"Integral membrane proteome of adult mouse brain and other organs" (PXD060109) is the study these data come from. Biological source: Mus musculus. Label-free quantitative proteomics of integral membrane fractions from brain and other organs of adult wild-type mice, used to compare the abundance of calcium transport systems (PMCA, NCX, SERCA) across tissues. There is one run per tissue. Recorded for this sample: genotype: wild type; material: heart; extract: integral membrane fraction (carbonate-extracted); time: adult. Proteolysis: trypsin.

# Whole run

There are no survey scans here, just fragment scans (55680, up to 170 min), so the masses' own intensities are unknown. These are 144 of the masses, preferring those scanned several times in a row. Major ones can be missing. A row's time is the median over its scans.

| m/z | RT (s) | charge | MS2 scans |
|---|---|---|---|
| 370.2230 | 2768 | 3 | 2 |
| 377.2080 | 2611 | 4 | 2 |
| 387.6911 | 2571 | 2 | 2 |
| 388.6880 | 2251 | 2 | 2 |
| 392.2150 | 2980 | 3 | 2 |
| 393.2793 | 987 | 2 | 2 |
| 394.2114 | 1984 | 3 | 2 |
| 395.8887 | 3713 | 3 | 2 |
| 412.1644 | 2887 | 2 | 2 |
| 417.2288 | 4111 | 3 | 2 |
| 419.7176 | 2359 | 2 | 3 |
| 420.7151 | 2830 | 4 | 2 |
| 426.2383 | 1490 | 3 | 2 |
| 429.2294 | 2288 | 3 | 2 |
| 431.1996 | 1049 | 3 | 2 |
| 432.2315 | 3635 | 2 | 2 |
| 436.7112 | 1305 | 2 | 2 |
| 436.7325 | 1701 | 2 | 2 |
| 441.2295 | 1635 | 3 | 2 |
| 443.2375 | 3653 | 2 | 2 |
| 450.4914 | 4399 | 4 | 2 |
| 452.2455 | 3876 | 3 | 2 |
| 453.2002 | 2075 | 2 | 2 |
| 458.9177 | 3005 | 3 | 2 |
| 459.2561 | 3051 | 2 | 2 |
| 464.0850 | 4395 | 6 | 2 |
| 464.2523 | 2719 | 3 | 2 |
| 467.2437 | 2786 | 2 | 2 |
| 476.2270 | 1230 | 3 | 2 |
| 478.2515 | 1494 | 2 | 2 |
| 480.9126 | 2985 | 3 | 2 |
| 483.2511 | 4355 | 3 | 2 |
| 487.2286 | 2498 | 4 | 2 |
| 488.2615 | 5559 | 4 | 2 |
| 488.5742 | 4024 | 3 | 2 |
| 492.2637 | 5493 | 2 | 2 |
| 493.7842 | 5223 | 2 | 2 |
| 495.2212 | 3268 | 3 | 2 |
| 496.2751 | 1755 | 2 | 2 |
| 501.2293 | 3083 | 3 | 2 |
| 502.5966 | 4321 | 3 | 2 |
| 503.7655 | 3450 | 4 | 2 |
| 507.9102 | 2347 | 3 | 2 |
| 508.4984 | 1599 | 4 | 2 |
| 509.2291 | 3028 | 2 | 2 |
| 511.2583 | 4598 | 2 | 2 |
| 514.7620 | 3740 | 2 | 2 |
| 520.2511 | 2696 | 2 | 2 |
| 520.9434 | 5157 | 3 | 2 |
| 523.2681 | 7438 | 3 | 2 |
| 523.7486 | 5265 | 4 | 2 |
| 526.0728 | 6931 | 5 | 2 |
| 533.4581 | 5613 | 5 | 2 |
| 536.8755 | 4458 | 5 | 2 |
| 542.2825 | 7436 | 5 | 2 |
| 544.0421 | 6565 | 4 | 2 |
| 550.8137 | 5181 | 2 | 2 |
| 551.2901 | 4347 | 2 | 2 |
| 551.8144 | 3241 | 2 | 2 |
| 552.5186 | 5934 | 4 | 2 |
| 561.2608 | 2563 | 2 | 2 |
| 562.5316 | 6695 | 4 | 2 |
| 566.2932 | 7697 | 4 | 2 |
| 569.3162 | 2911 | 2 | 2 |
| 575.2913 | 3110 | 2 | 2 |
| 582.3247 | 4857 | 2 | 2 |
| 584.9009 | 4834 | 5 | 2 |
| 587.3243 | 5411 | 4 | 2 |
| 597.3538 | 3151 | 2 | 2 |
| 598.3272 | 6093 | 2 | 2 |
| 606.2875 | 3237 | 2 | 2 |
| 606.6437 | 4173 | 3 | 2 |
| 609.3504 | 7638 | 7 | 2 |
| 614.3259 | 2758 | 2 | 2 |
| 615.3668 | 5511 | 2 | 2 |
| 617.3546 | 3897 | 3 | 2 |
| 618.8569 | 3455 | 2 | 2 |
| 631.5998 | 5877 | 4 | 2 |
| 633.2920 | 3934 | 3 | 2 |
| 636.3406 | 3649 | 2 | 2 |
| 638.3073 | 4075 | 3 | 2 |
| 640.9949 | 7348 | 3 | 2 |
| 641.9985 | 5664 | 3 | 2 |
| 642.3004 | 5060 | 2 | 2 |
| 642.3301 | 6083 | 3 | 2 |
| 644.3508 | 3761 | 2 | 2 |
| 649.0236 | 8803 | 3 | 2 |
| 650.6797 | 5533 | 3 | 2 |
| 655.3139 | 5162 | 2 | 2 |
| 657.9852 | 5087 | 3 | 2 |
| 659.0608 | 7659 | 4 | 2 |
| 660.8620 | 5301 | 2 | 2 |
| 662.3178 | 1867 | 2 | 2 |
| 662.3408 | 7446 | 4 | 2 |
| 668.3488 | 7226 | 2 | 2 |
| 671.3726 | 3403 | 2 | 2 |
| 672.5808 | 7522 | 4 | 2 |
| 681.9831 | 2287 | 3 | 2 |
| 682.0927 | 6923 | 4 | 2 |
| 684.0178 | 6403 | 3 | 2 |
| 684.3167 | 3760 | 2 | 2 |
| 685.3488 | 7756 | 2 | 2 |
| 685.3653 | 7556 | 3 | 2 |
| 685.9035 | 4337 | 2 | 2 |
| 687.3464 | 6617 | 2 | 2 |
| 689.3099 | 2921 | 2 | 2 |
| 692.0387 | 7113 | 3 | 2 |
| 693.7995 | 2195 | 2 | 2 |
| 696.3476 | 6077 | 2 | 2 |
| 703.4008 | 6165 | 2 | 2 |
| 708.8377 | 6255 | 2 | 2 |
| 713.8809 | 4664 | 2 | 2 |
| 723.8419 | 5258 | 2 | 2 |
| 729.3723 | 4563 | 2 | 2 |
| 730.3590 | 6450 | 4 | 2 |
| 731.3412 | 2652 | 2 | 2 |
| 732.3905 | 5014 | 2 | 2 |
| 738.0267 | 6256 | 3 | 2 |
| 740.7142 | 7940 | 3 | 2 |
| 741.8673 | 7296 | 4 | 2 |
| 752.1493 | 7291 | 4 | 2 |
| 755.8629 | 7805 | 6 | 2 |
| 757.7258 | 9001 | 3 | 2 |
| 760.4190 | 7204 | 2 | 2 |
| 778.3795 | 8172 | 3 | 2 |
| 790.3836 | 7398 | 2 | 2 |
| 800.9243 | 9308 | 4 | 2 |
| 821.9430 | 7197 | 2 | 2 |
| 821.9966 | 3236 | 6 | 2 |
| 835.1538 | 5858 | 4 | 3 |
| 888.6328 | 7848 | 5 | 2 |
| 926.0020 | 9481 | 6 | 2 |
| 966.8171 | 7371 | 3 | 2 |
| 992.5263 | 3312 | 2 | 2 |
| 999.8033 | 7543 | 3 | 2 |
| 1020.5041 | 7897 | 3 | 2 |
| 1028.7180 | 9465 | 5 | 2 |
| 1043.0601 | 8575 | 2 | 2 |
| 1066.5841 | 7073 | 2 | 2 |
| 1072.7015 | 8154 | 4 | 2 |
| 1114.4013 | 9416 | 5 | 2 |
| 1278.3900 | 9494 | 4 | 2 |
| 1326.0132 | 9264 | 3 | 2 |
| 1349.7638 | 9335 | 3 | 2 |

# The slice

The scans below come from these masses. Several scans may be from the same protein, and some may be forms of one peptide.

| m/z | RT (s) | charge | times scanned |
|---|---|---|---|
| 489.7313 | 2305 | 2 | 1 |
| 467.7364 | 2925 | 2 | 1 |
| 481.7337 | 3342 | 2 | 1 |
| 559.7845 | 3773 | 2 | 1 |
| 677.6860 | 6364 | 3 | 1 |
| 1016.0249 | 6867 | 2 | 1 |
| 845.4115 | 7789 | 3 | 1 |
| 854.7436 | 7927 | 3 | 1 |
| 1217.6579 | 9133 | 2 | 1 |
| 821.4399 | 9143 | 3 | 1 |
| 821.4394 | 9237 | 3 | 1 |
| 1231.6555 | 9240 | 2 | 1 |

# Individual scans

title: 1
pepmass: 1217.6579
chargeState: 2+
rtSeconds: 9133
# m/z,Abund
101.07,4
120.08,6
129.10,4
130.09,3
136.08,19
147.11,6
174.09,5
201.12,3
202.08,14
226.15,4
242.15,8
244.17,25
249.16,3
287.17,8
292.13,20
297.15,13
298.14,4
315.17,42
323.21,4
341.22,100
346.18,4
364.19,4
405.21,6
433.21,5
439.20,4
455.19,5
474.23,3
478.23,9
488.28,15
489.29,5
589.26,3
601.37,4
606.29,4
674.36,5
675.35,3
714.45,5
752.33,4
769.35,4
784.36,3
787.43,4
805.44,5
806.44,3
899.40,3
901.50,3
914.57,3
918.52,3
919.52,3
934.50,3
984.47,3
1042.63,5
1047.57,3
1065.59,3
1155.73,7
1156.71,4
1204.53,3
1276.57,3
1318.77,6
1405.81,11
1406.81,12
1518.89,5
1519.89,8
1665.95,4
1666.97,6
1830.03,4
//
Candidates, best first:
#1 NSLYQYFLSYLQSLLLFPPK (99%)
Fragment matches: y1 +K (147.11) | y2 +P (244.17) | y3 +P (341.22) | y4 +F (488.28) | y5 +L (601.37) | y6 +L (714.45) | y8 +SL (914.57) | y9 +Q (1042.63) | y11 +YL (1318.77) | y12 +S (1405.81) | y13 +L (1518.89) | y14 +F (1665.95) | b2 +NS (202.08) | b3 +L (315.17) | b4 +Y (478.23) | b5 +Q (606.29) | b6 +Y (769.35) | y1-18 (129.10) | y1-17 (130.09) | y2-18 (226.15) | y3-18 (323.21) | b3-18 (297.15) | b3-17 (298.14) | b5-17 (589.26) | b7-17 (899.40) | a2 (174.09) | a3 (287.17) | int SL (201.12) | int LQ (242.15) | int YQ (292.13) | int SLY-18 (346.18) | int SLY (364.19) | int LYQ (405.21) | int QYF (439.20) | int YQY (455.19) | Imm-Q (101.07) | Imm-F (120.08) | Imm-Y (136.08) | y12 isotope (1406.81) | y13 isotope (1519.89) | y14 isotope (1666.97)

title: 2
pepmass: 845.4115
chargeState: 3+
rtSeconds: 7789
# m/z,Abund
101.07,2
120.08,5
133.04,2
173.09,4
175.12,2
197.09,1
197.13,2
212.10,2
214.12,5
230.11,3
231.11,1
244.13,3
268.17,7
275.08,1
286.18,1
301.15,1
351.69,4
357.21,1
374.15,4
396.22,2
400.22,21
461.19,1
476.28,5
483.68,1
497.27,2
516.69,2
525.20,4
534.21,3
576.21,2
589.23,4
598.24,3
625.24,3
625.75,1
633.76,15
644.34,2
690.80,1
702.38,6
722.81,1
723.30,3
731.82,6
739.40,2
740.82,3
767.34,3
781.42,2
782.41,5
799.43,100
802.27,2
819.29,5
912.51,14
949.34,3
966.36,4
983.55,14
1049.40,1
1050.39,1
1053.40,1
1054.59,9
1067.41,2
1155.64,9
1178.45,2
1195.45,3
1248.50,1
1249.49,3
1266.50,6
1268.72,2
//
Candidates, best first:
#1 VNC[+57.0215]SDNEFTQALTAAIPPESLTR (99%)
Fragment matches: y1 +R (175.12) | y4 +SLT (476.28) | y6 +PE (702.38) | y6^2 (351.69) | y7 +P (799.43) | y7^2 (400.22) | y8 +I (912.51) | y9 +A (983.55) | y10 +A (1054.59) | y11 +T (1155.64) | y12 +L (1268.72) | b2 +VN (214.12) | b3 +C[+57.0215] (374.15) | b5 +SD (576.21) | b7 +NE (819.29) | b8 +F (966.36) | b9 +T (1067.41) | b11 +QA (1266.50) | y7-18 (781.42) | y7-17 (782.41) | b2-17 (197.09) | b7-17 (802.27) | b8-17 (949.34) | b9-18 (1049.40) | b9-17 (1050.39) | b10-17 (1178.45) | b11-18 (1248.50) | int TA (173.09) | int TQ-18 (212.10) | int TQ (230.11) | int TAA (244.13) | int ALT-18 (268.17) | int NC[+57.0215] (275.08) | int ALT (286.18) | int TQA (301.15) | int ALTA (357.21) | Imm-Q (101.07) | Imm-F (120.08) | Imm-C(cam) (133.04)

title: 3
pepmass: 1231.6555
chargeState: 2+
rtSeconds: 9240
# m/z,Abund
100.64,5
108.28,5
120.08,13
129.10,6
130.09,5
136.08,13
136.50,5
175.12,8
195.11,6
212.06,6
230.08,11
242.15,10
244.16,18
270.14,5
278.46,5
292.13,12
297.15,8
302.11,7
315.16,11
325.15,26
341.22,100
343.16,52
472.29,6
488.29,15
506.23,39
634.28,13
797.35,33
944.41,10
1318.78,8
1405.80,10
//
Against scan 1, the neutral mass is about 28.00 Da heavier. The peaks in common include that scan's y2, y3, y4, y11 and y12. Shifted by that mass: that scan's b2 to 230.08, b3 to 343.16, b4 to 506.23, b5 to 634.28, b6 to 797.35.
Candidates, best first:
#1 [+27.9949]-NSLYQYFLSYLQSLLLFPPK (90%)
Fragment matches: y2 +PK (244.16) | y3 +P (341.22) | y4 +F (488.29) | y11 (1318.78) | y12 +S (1405.80) | b2 +[+27.9949]-NS (230.08) | b3 +L (343.16) | b4 +Y (506.23) | b5 +Q (634.28) | b6 +Y (797.35) | b7 +F (944.41) | y1-18 (129.10) | y1-17 (130.09) | b2-18 (212.06) | b3-18 (325.15) | a3 (315.16) | int PP (195.11) | int LQ (242.15) | int YQ (292.13) | Imm-F (120.08) | Imm-Y (136.08)

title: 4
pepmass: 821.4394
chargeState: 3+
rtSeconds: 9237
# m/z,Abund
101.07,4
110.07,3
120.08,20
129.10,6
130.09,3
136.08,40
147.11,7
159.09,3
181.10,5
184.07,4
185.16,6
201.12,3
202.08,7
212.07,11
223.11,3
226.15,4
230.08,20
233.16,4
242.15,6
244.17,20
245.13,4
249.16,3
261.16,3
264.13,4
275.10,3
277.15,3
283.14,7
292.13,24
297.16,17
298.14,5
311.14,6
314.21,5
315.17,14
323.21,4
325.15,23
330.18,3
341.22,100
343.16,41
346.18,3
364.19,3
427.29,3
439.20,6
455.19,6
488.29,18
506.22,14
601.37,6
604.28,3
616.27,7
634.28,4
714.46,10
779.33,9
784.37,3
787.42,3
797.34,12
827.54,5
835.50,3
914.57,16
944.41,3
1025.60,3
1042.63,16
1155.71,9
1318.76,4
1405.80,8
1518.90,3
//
The same neutral mass as scan 3, at another charge and at about the same time. The peaks in common include scan 3's b5, b6, b7, y2, y3, y4, y11 and y12.
Candidates, best first:
#1 [+27.9949]-NSLYQYFLSYLQSLLLFPPK (85%)
#2 something unlisted (15%)
Fragment matches: y1 +K (147.11) | y2 +P (244.17) | y3 +P (341.22) | y4 +F (488.29) | y5 +L (601.37) | y6 +L (714.46) | y7 +L (827.54) | y8 +S (914.57) | y9 +Q (1042.63) | y10 +L (1155.71) | y11 +Y (1318.76) | y12 +S (1405.80) | y13 +L (1518.90) | b2 +[+27.9949]-NS (230.08) | b3 +L (343.16) | b4 +Y (506.22) | b5 +Q (634.28) | b6 +Y (797.34) | b7 +F (944.41) | y1-18 (129.10) | y1-17 (130.09) | y2-18 (226.15) | y3-18 (323.21) | y9-17 (1025.60) | b2-18 (212.07) | b3-18 (325.15) | b5-18 (616.27) | b6-18 (779.33) | a2 (202.08) | a3 (315.17) | int SL (201.12) | int FL-28 (233.16) | int LQ (242.15) | int FP (245.13) | int LY-28 (249.16) | int FL (261.16) | int YQ-28 (264.13) | int LY (277.15) | int YF-28 (283.14) | int YQ (292.13) | int YF (311.14) | int SLL (314.21) | int SLY-18 (346.18) | int SLY (364.19) | int SLLL (427.29) | int QYF (439.20) | int YQY (455.19) | Imm-Q (101.07) | Imm-F (120.08) | Imm-Y (136.08)

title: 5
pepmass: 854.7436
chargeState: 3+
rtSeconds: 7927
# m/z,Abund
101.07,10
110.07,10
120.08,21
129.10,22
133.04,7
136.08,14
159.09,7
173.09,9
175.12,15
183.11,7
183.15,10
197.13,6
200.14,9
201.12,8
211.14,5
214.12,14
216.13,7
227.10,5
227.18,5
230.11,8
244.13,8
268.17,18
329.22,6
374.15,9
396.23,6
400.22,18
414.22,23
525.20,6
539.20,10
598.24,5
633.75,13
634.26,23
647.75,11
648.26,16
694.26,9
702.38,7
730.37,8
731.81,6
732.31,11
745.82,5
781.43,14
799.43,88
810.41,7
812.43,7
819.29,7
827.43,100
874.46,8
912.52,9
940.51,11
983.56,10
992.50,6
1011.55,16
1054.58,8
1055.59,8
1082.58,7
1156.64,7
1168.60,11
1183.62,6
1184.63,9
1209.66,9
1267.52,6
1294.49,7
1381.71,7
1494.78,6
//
Candidates, best first:
#1 VNC[+57.0215]SDNEFTQALTAAIPPES[+27.9949]LTR (20%)
#2 VNC[+57.0215]SDNEFTQALTAAIPPESLT[+27.9949]R (15%)
#3 something unlisted (65%)
Too few site-determining ions to place the modification firmly.
Fragment matches under the best match: y1 +R (175.12) | y6 (730.37) | y7 +P (827.43) | y7^2 (414.22) | y8 +I (940.51) | y9 +A (1011.55) | y10 +A (1082.58) | y11 +T (1183.62) | b2 +VN (214.12) | b3 +C[+57.0215] (374.15) | b7 (819.29) | y4-17^2 (244.13) | y7-17 (810.41) | Imm-Q (101.07) | Imm-F (120.08) | Imm-C(cam) (133.04) | y11 isotope (1184.63)

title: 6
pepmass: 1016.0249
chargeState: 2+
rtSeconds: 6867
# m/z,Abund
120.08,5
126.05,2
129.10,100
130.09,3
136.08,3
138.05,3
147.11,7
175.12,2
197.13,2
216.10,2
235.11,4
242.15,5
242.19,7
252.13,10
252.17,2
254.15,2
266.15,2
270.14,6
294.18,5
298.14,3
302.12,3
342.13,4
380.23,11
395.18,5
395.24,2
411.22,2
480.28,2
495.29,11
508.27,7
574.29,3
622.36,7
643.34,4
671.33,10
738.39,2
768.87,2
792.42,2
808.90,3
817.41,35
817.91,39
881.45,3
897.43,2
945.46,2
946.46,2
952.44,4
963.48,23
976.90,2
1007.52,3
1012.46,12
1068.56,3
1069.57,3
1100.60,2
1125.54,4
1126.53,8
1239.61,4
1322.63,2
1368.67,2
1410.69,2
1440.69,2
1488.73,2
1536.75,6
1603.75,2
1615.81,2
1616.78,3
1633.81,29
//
Candidates, best first:
#1 [+27.9949]-QLKPPAELYPEDINTFK (90%)
Fragment matches: y1 +K (147.11) | y2 +F (294.18) | y5 +INT (622.36) | y8 +PED (963.48) | y9 +Y (1126.53) | y10 +L (1239.61) | y11 +E (1368.67) | y13 +PA (1536.75) | y13^2 (768.87) | y14 +P (1633.81) | y14^2 (817.41) | y15^2 +K (881.45) | b2 +[+27.9949]-QL (270.14) | b4 +KP (495.29) | b7 +PAE (792.42) | b9 +LY (1068.56) | y1-18 (129.10) | y1-17 (130.09) | y8-18 (945.46) | y8-17 (946.46) | y14-18 (1615.81) | y14-17 (1616.78) | y14-17^2 (808.90) | b2-18 (252.13) | b3-18 (380.23) | a2 (242.15) | prec-17^2 (1007.52) | int NT (216.10) | int LK (242.19) | int PPA (266.15) | int PAE (298.14) | int PED (342.13) | int PAEL (411.22) | int PPAEL (508.27) | int PAELY (574.29) | int PPAELY (671.33) | Imm-F (120.08) | Imm-Y (136.08) | y14^2 isotope (817.91) | b9 isotope (1069.57)

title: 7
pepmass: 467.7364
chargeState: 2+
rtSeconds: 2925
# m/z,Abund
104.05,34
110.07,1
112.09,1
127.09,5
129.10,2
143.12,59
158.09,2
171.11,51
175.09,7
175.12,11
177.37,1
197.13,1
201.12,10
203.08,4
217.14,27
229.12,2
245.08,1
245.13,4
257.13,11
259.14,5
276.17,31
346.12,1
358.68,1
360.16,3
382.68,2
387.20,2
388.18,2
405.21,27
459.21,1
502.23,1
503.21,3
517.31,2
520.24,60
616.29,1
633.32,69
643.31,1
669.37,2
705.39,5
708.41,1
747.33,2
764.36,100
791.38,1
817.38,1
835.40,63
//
Candidates, best first:
#1 VAMIDETR (99%)
Fragment matches: y1 +R (175.12) | y2 +T (276.17) | y3 +E (405.21) | y4 +D (520.24) | y5 +I (633.32) | y6 +M (764.36) | y6^2 (382.68) | y7 +A (835.40) | b2 +VA (171.11) | y1-17 (158.09) | y2-17 (259.14) | y3-18 (387.20) | y3-17 (388.18) | y4-18 (502.23) | y4-17 (503.21) | y5-17 (616.29) | y6-17 (747.33) | y7-18 (817.38) | a2 (143.12) | int AM-28 (175.09) | int ID-28 (201.12) | int AM (203.08) | int MI-28 (217.14) | int ID (229.12) | int DE (245.08) | int MI (245.13) | int DET (346.12) | int MID (360.16) | Imm-M (104.05) | Imm-R-17 (112.09)

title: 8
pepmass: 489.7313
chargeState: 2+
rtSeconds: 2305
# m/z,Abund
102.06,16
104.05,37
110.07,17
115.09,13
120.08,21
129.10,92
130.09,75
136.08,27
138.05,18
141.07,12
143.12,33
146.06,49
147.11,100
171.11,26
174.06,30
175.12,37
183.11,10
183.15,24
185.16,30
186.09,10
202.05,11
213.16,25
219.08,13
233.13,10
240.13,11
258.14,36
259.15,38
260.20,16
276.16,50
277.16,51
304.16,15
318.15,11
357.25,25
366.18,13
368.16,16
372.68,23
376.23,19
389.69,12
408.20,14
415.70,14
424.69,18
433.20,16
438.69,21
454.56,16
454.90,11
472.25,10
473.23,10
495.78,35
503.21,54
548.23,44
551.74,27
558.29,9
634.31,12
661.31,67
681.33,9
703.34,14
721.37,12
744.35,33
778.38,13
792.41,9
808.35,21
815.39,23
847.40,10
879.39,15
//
Compared with scan 7, this peptide measures about 43.99 Da heavier. The peaks in common include that scan's b2 and y1. Moved by the same mass: scan 7's y6 to 808.35, y7 to 879.39.
Candidates, best first:
#1 VAM[+15.9949]IDET[+27.9949]R (90%)
Fragment matches: y1 +R (175.12) | y2 +T[+27.9949] (304.16) | y3 +E (433.20) | y4 +D (548.23) | y5 +I (661.31) | y6 +M[+15.9949] (808.35) | y7 +A (879.39) | b2 +VA (171.11) | b3 +M[+15.9949] (318.15) | y6-64 (744.35) | y7-64 (815.39) | a2 (143.12) | Imm-E (102.06) | Imm-M (104.05)

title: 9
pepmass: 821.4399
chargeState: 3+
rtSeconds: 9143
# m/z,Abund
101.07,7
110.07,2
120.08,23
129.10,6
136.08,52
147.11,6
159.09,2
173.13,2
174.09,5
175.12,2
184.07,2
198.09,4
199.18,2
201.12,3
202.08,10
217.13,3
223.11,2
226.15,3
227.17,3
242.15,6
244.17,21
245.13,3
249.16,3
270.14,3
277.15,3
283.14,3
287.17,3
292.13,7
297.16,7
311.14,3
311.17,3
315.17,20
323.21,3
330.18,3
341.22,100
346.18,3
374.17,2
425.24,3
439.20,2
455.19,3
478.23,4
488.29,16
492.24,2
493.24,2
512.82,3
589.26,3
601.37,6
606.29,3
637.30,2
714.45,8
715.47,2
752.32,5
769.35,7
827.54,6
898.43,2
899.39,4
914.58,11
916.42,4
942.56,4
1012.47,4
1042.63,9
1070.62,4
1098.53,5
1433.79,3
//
Same neutral mass as scan 3, at another charge, but 2 min earlier. A modification may sit on another residue here, which would move the fragments between the two sites. The peaks in common include scan 3's y2, y3 and y4.
Candidates, best first:
#1 NSLYQYFLSYLQS[+27.9949]LLLFPPK (65%)
#2 NSLYQYFLS[+27.9949]YLQSLLLFPPK (15%)
#3 something unlisted (20%)
Too few site-determining ions to place the modification firmly.
Fragment matches under the best match: y1 +K (147.11) | y2 +P (244.17) | y3 +P (341.22) | y4 +F (488.29) | y5 +L (601.37) | y6 +L (714.45) | y7 +L (827.54) | y8 +S[+27.9949] (942.56) | y9 +Q (1070.62) | y12 +SYL (1433.79) | b2 +NS (202.08) | b3 +L (315.17) | b4 +Y (478.23) | b5 +Q (606.29) | b6 +Y (769.35) | b7 +F (916.42) | y1-18 (129.10) | y2-18 (226.15) | y3-18 (323.21) | b2-18 (184.07) | b3-18 (297.16) | b5-17 (589.26) | b6-17 (752.32) | b7-17 (899.39) | b8-17 (1012.47) | b9-18 (1098.53) | a2 (174.09) | a3 (287.17) | int SL-28 (173.13) | int LL-28 (199.18) | int SL (201.12) | int FP-28 (217.13) | int LL (227.17) | int LQ (242.15) | int FP (245.13) | int LY-28 (249.16) | int LY (277.15) | int YF-28 (283.14) | int YQ (292.13) | int YF (311.14) | int QYF (439.20) | int YQY (455.19) | int SLYQ (492.24) | Imm-Q (101.07) | Imm-F (120.08) | Imm-Y (136.08)

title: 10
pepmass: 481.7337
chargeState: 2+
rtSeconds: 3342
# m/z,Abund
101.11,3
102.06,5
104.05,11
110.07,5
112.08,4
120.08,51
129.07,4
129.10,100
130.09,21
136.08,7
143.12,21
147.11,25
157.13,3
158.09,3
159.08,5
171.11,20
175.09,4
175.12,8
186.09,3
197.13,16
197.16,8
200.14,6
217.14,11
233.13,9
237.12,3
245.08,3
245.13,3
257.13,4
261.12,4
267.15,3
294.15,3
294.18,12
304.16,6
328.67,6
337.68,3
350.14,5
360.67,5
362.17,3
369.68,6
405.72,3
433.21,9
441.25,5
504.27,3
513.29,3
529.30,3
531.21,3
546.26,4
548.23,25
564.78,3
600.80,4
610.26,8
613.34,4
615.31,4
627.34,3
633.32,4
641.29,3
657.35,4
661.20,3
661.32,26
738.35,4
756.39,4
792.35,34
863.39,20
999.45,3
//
Relative to scan 8, the neutral mass is about 16.00 Da lighter. Shared peaks include that scan's b2, y1, y2, y3, y4 and y5. Shifted by that mass: scan 8's y6 to 792.35, y7 to 863.39.
Candidates, best first:
#1 VAMIDET[+27.9949]R (90%)
Fragment matches: y1 +R (175.12) | y2 +T[+27.9949] (304.16) | y3 +E (433.21) | y4 +D (548.23) | y5 +I (661.32) | y6 +M (792.35) | y7 +A (863.39) | b2 +VA (171.11) | y1-17 (158.09) | y4-17 (531.21) | b6-18 (641.29) | a2 (143.12) | Imm-E (102.06) | Imm-M (104.05)

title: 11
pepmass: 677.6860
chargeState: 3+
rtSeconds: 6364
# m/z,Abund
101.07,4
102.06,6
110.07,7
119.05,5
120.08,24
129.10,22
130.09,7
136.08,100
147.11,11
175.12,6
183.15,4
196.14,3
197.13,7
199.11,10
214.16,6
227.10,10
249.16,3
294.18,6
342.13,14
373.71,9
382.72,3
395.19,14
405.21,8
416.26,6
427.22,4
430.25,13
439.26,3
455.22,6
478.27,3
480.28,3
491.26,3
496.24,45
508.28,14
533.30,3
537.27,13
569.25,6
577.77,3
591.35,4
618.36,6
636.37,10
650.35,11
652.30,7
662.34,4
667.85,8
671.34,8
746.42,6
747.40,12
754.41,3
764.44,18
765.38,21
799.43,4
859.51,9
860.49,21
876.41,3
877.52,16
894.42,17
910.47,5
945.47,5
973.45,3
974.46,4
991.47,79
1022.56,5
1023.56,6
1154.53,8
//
Candidates, best first:
#1 QLKPPAELYPEDINT[+27.9949]FK (90%)
Fragment matches: y1 +K (147.11) | y2 +F (294.18) | y4 +NT[+27.9949] (537.27) | y5 +I (650.35) | y6 +D (765.38) | y7 +E (894.42) | y8 +P (991.47) | y8^2 (496.24) | y9 +Y (1154.53) | y9^2 (577.77) | b7 (764.44) | b7^2 (382.72) | b8 +L (877.52) | b8^2 (439.26) | y1-18 (129.10) | y1-17 (130.09) | y3-18 (405.21) | y7-18 (876.41) | y8-18 (973.45) | y8-17 (974.46) | y9-17^2 (569.25) | b6-17 (618.36) | b7-18 (746.42) | b7-17 (747.40) | b7-18^2 (373.71) | b8-18 (859.51) | b8-17 (860.49) | b8-18^2 (430.25) | b9-18 (1022.56) | b9-17 (1023.56) | a1 (101.07) | a2 (214.16) | int PE-28 (199.11) | int PE (227.10) | int PED (342.13) | int PPAE (395.19) | int PPAEL (508.28) | int PPAELY (671.34) | Imm-E (102.06) | Imm-F (120.08) | Imm-Y (136.08)

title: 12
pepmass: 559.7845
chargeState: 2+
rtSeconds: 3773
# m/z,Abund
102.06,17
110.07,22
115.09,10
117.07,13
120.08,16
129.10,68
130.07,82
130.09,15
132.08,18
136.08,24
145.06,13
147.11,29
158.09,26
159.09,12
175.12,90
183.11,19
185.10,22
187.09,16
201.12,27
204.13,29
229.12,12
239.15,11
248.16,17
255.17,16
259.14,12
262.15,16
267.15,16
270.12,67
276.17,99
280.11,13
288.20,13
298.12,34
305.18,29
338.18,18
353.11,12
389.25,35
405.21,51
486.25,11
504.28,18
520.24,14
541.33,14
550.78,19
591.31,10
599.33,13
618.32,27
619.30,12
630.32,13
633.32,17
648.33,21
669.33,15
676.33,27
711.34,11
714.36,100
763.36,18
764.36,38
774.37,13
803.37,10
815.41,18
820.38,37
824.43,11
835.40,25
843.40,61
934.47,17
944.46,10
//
Compared with scan 7, the neutral mass is about 184.10 Da heavier. Recurring here: that scan's y1, y2, y3, y4, y5, y6 and y7.
Candidates, best first:
#1 [+27.9949]-RVAMIDETR (90%)
Fragment matches: y1 +R (175.12) | y2 +T (276.17) | y3 +E (405.21) | y4 +D (520.24) | y5 +I (633.32) | y6 +M (764.36) | y7 +A (835.40) | y8 +V (934.47) | b1 +[+27.9949]-R (185.10) | b4 +VAM (486.25) | b5 +I (599.33) | b6 +D (714.36) | b7 +E (843.40) | b8 +T (944.46) | y1-17 (158.09) | y2-17 (259.14) | b2-17 (267.15) | a7 (815.41) | prec-18^2 (550.78) | Imm-E (102.06)

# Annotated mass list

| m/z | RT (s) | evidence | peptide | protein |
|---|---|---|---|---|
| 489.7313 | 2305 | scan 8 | VAM[+15.9949]IDET[+27.9949]R | Immt |
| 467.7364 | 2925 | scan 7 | VAMIDETR | Immt |
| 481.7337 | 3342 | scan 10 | VAMIDET[+27.9949]R | Immt |
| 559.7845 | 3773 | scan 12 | [+27.9949]-RVAMIDETR | Immt |
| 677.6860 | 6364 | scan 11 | QLKPPAELYPEDINT[+27.9949]FK | Immt |
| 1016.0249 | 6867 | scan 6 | [+27.9949]-QLKPPAELYPEDINTFK | Immt |
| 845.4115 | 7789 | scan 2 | VNC[+57.0215]SDNEFTQALTAAIPPESLTR | Immt |
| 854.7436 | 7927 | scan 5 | VNC[+57.0215]SDNEFTQALTAAIPPES[+27.9949]LTR (only a guess) | Immt, if the peptide is right |
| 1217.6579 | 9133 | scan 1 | NSLYQYFLSYLQSLLLFPPK | Immt |
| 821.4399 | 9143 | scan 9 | NSLYQYFLSYLQS[+27.9949]LLLFPPK (uncertain) | Immt, if the peptide is right |
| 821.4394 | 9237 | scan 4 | [+27.9949]-NSLYQYFLSYLQSLLLFPPK | Immt |
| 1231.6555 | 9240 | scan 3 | [+27.9949]-NSLYQYFLSYLQSLLLFPPK | Immt |

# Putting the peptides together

- Scans 1, 2, 3, 4, 6, 7, 8, 10, 11 and 12: 5 peptides of MICOS complex subunit Mic60 (Immt, Q8CAQ8). These scans cover residues 600-622 and 643-688 of its 757 residues. Scans 5 and 9 may belong here too.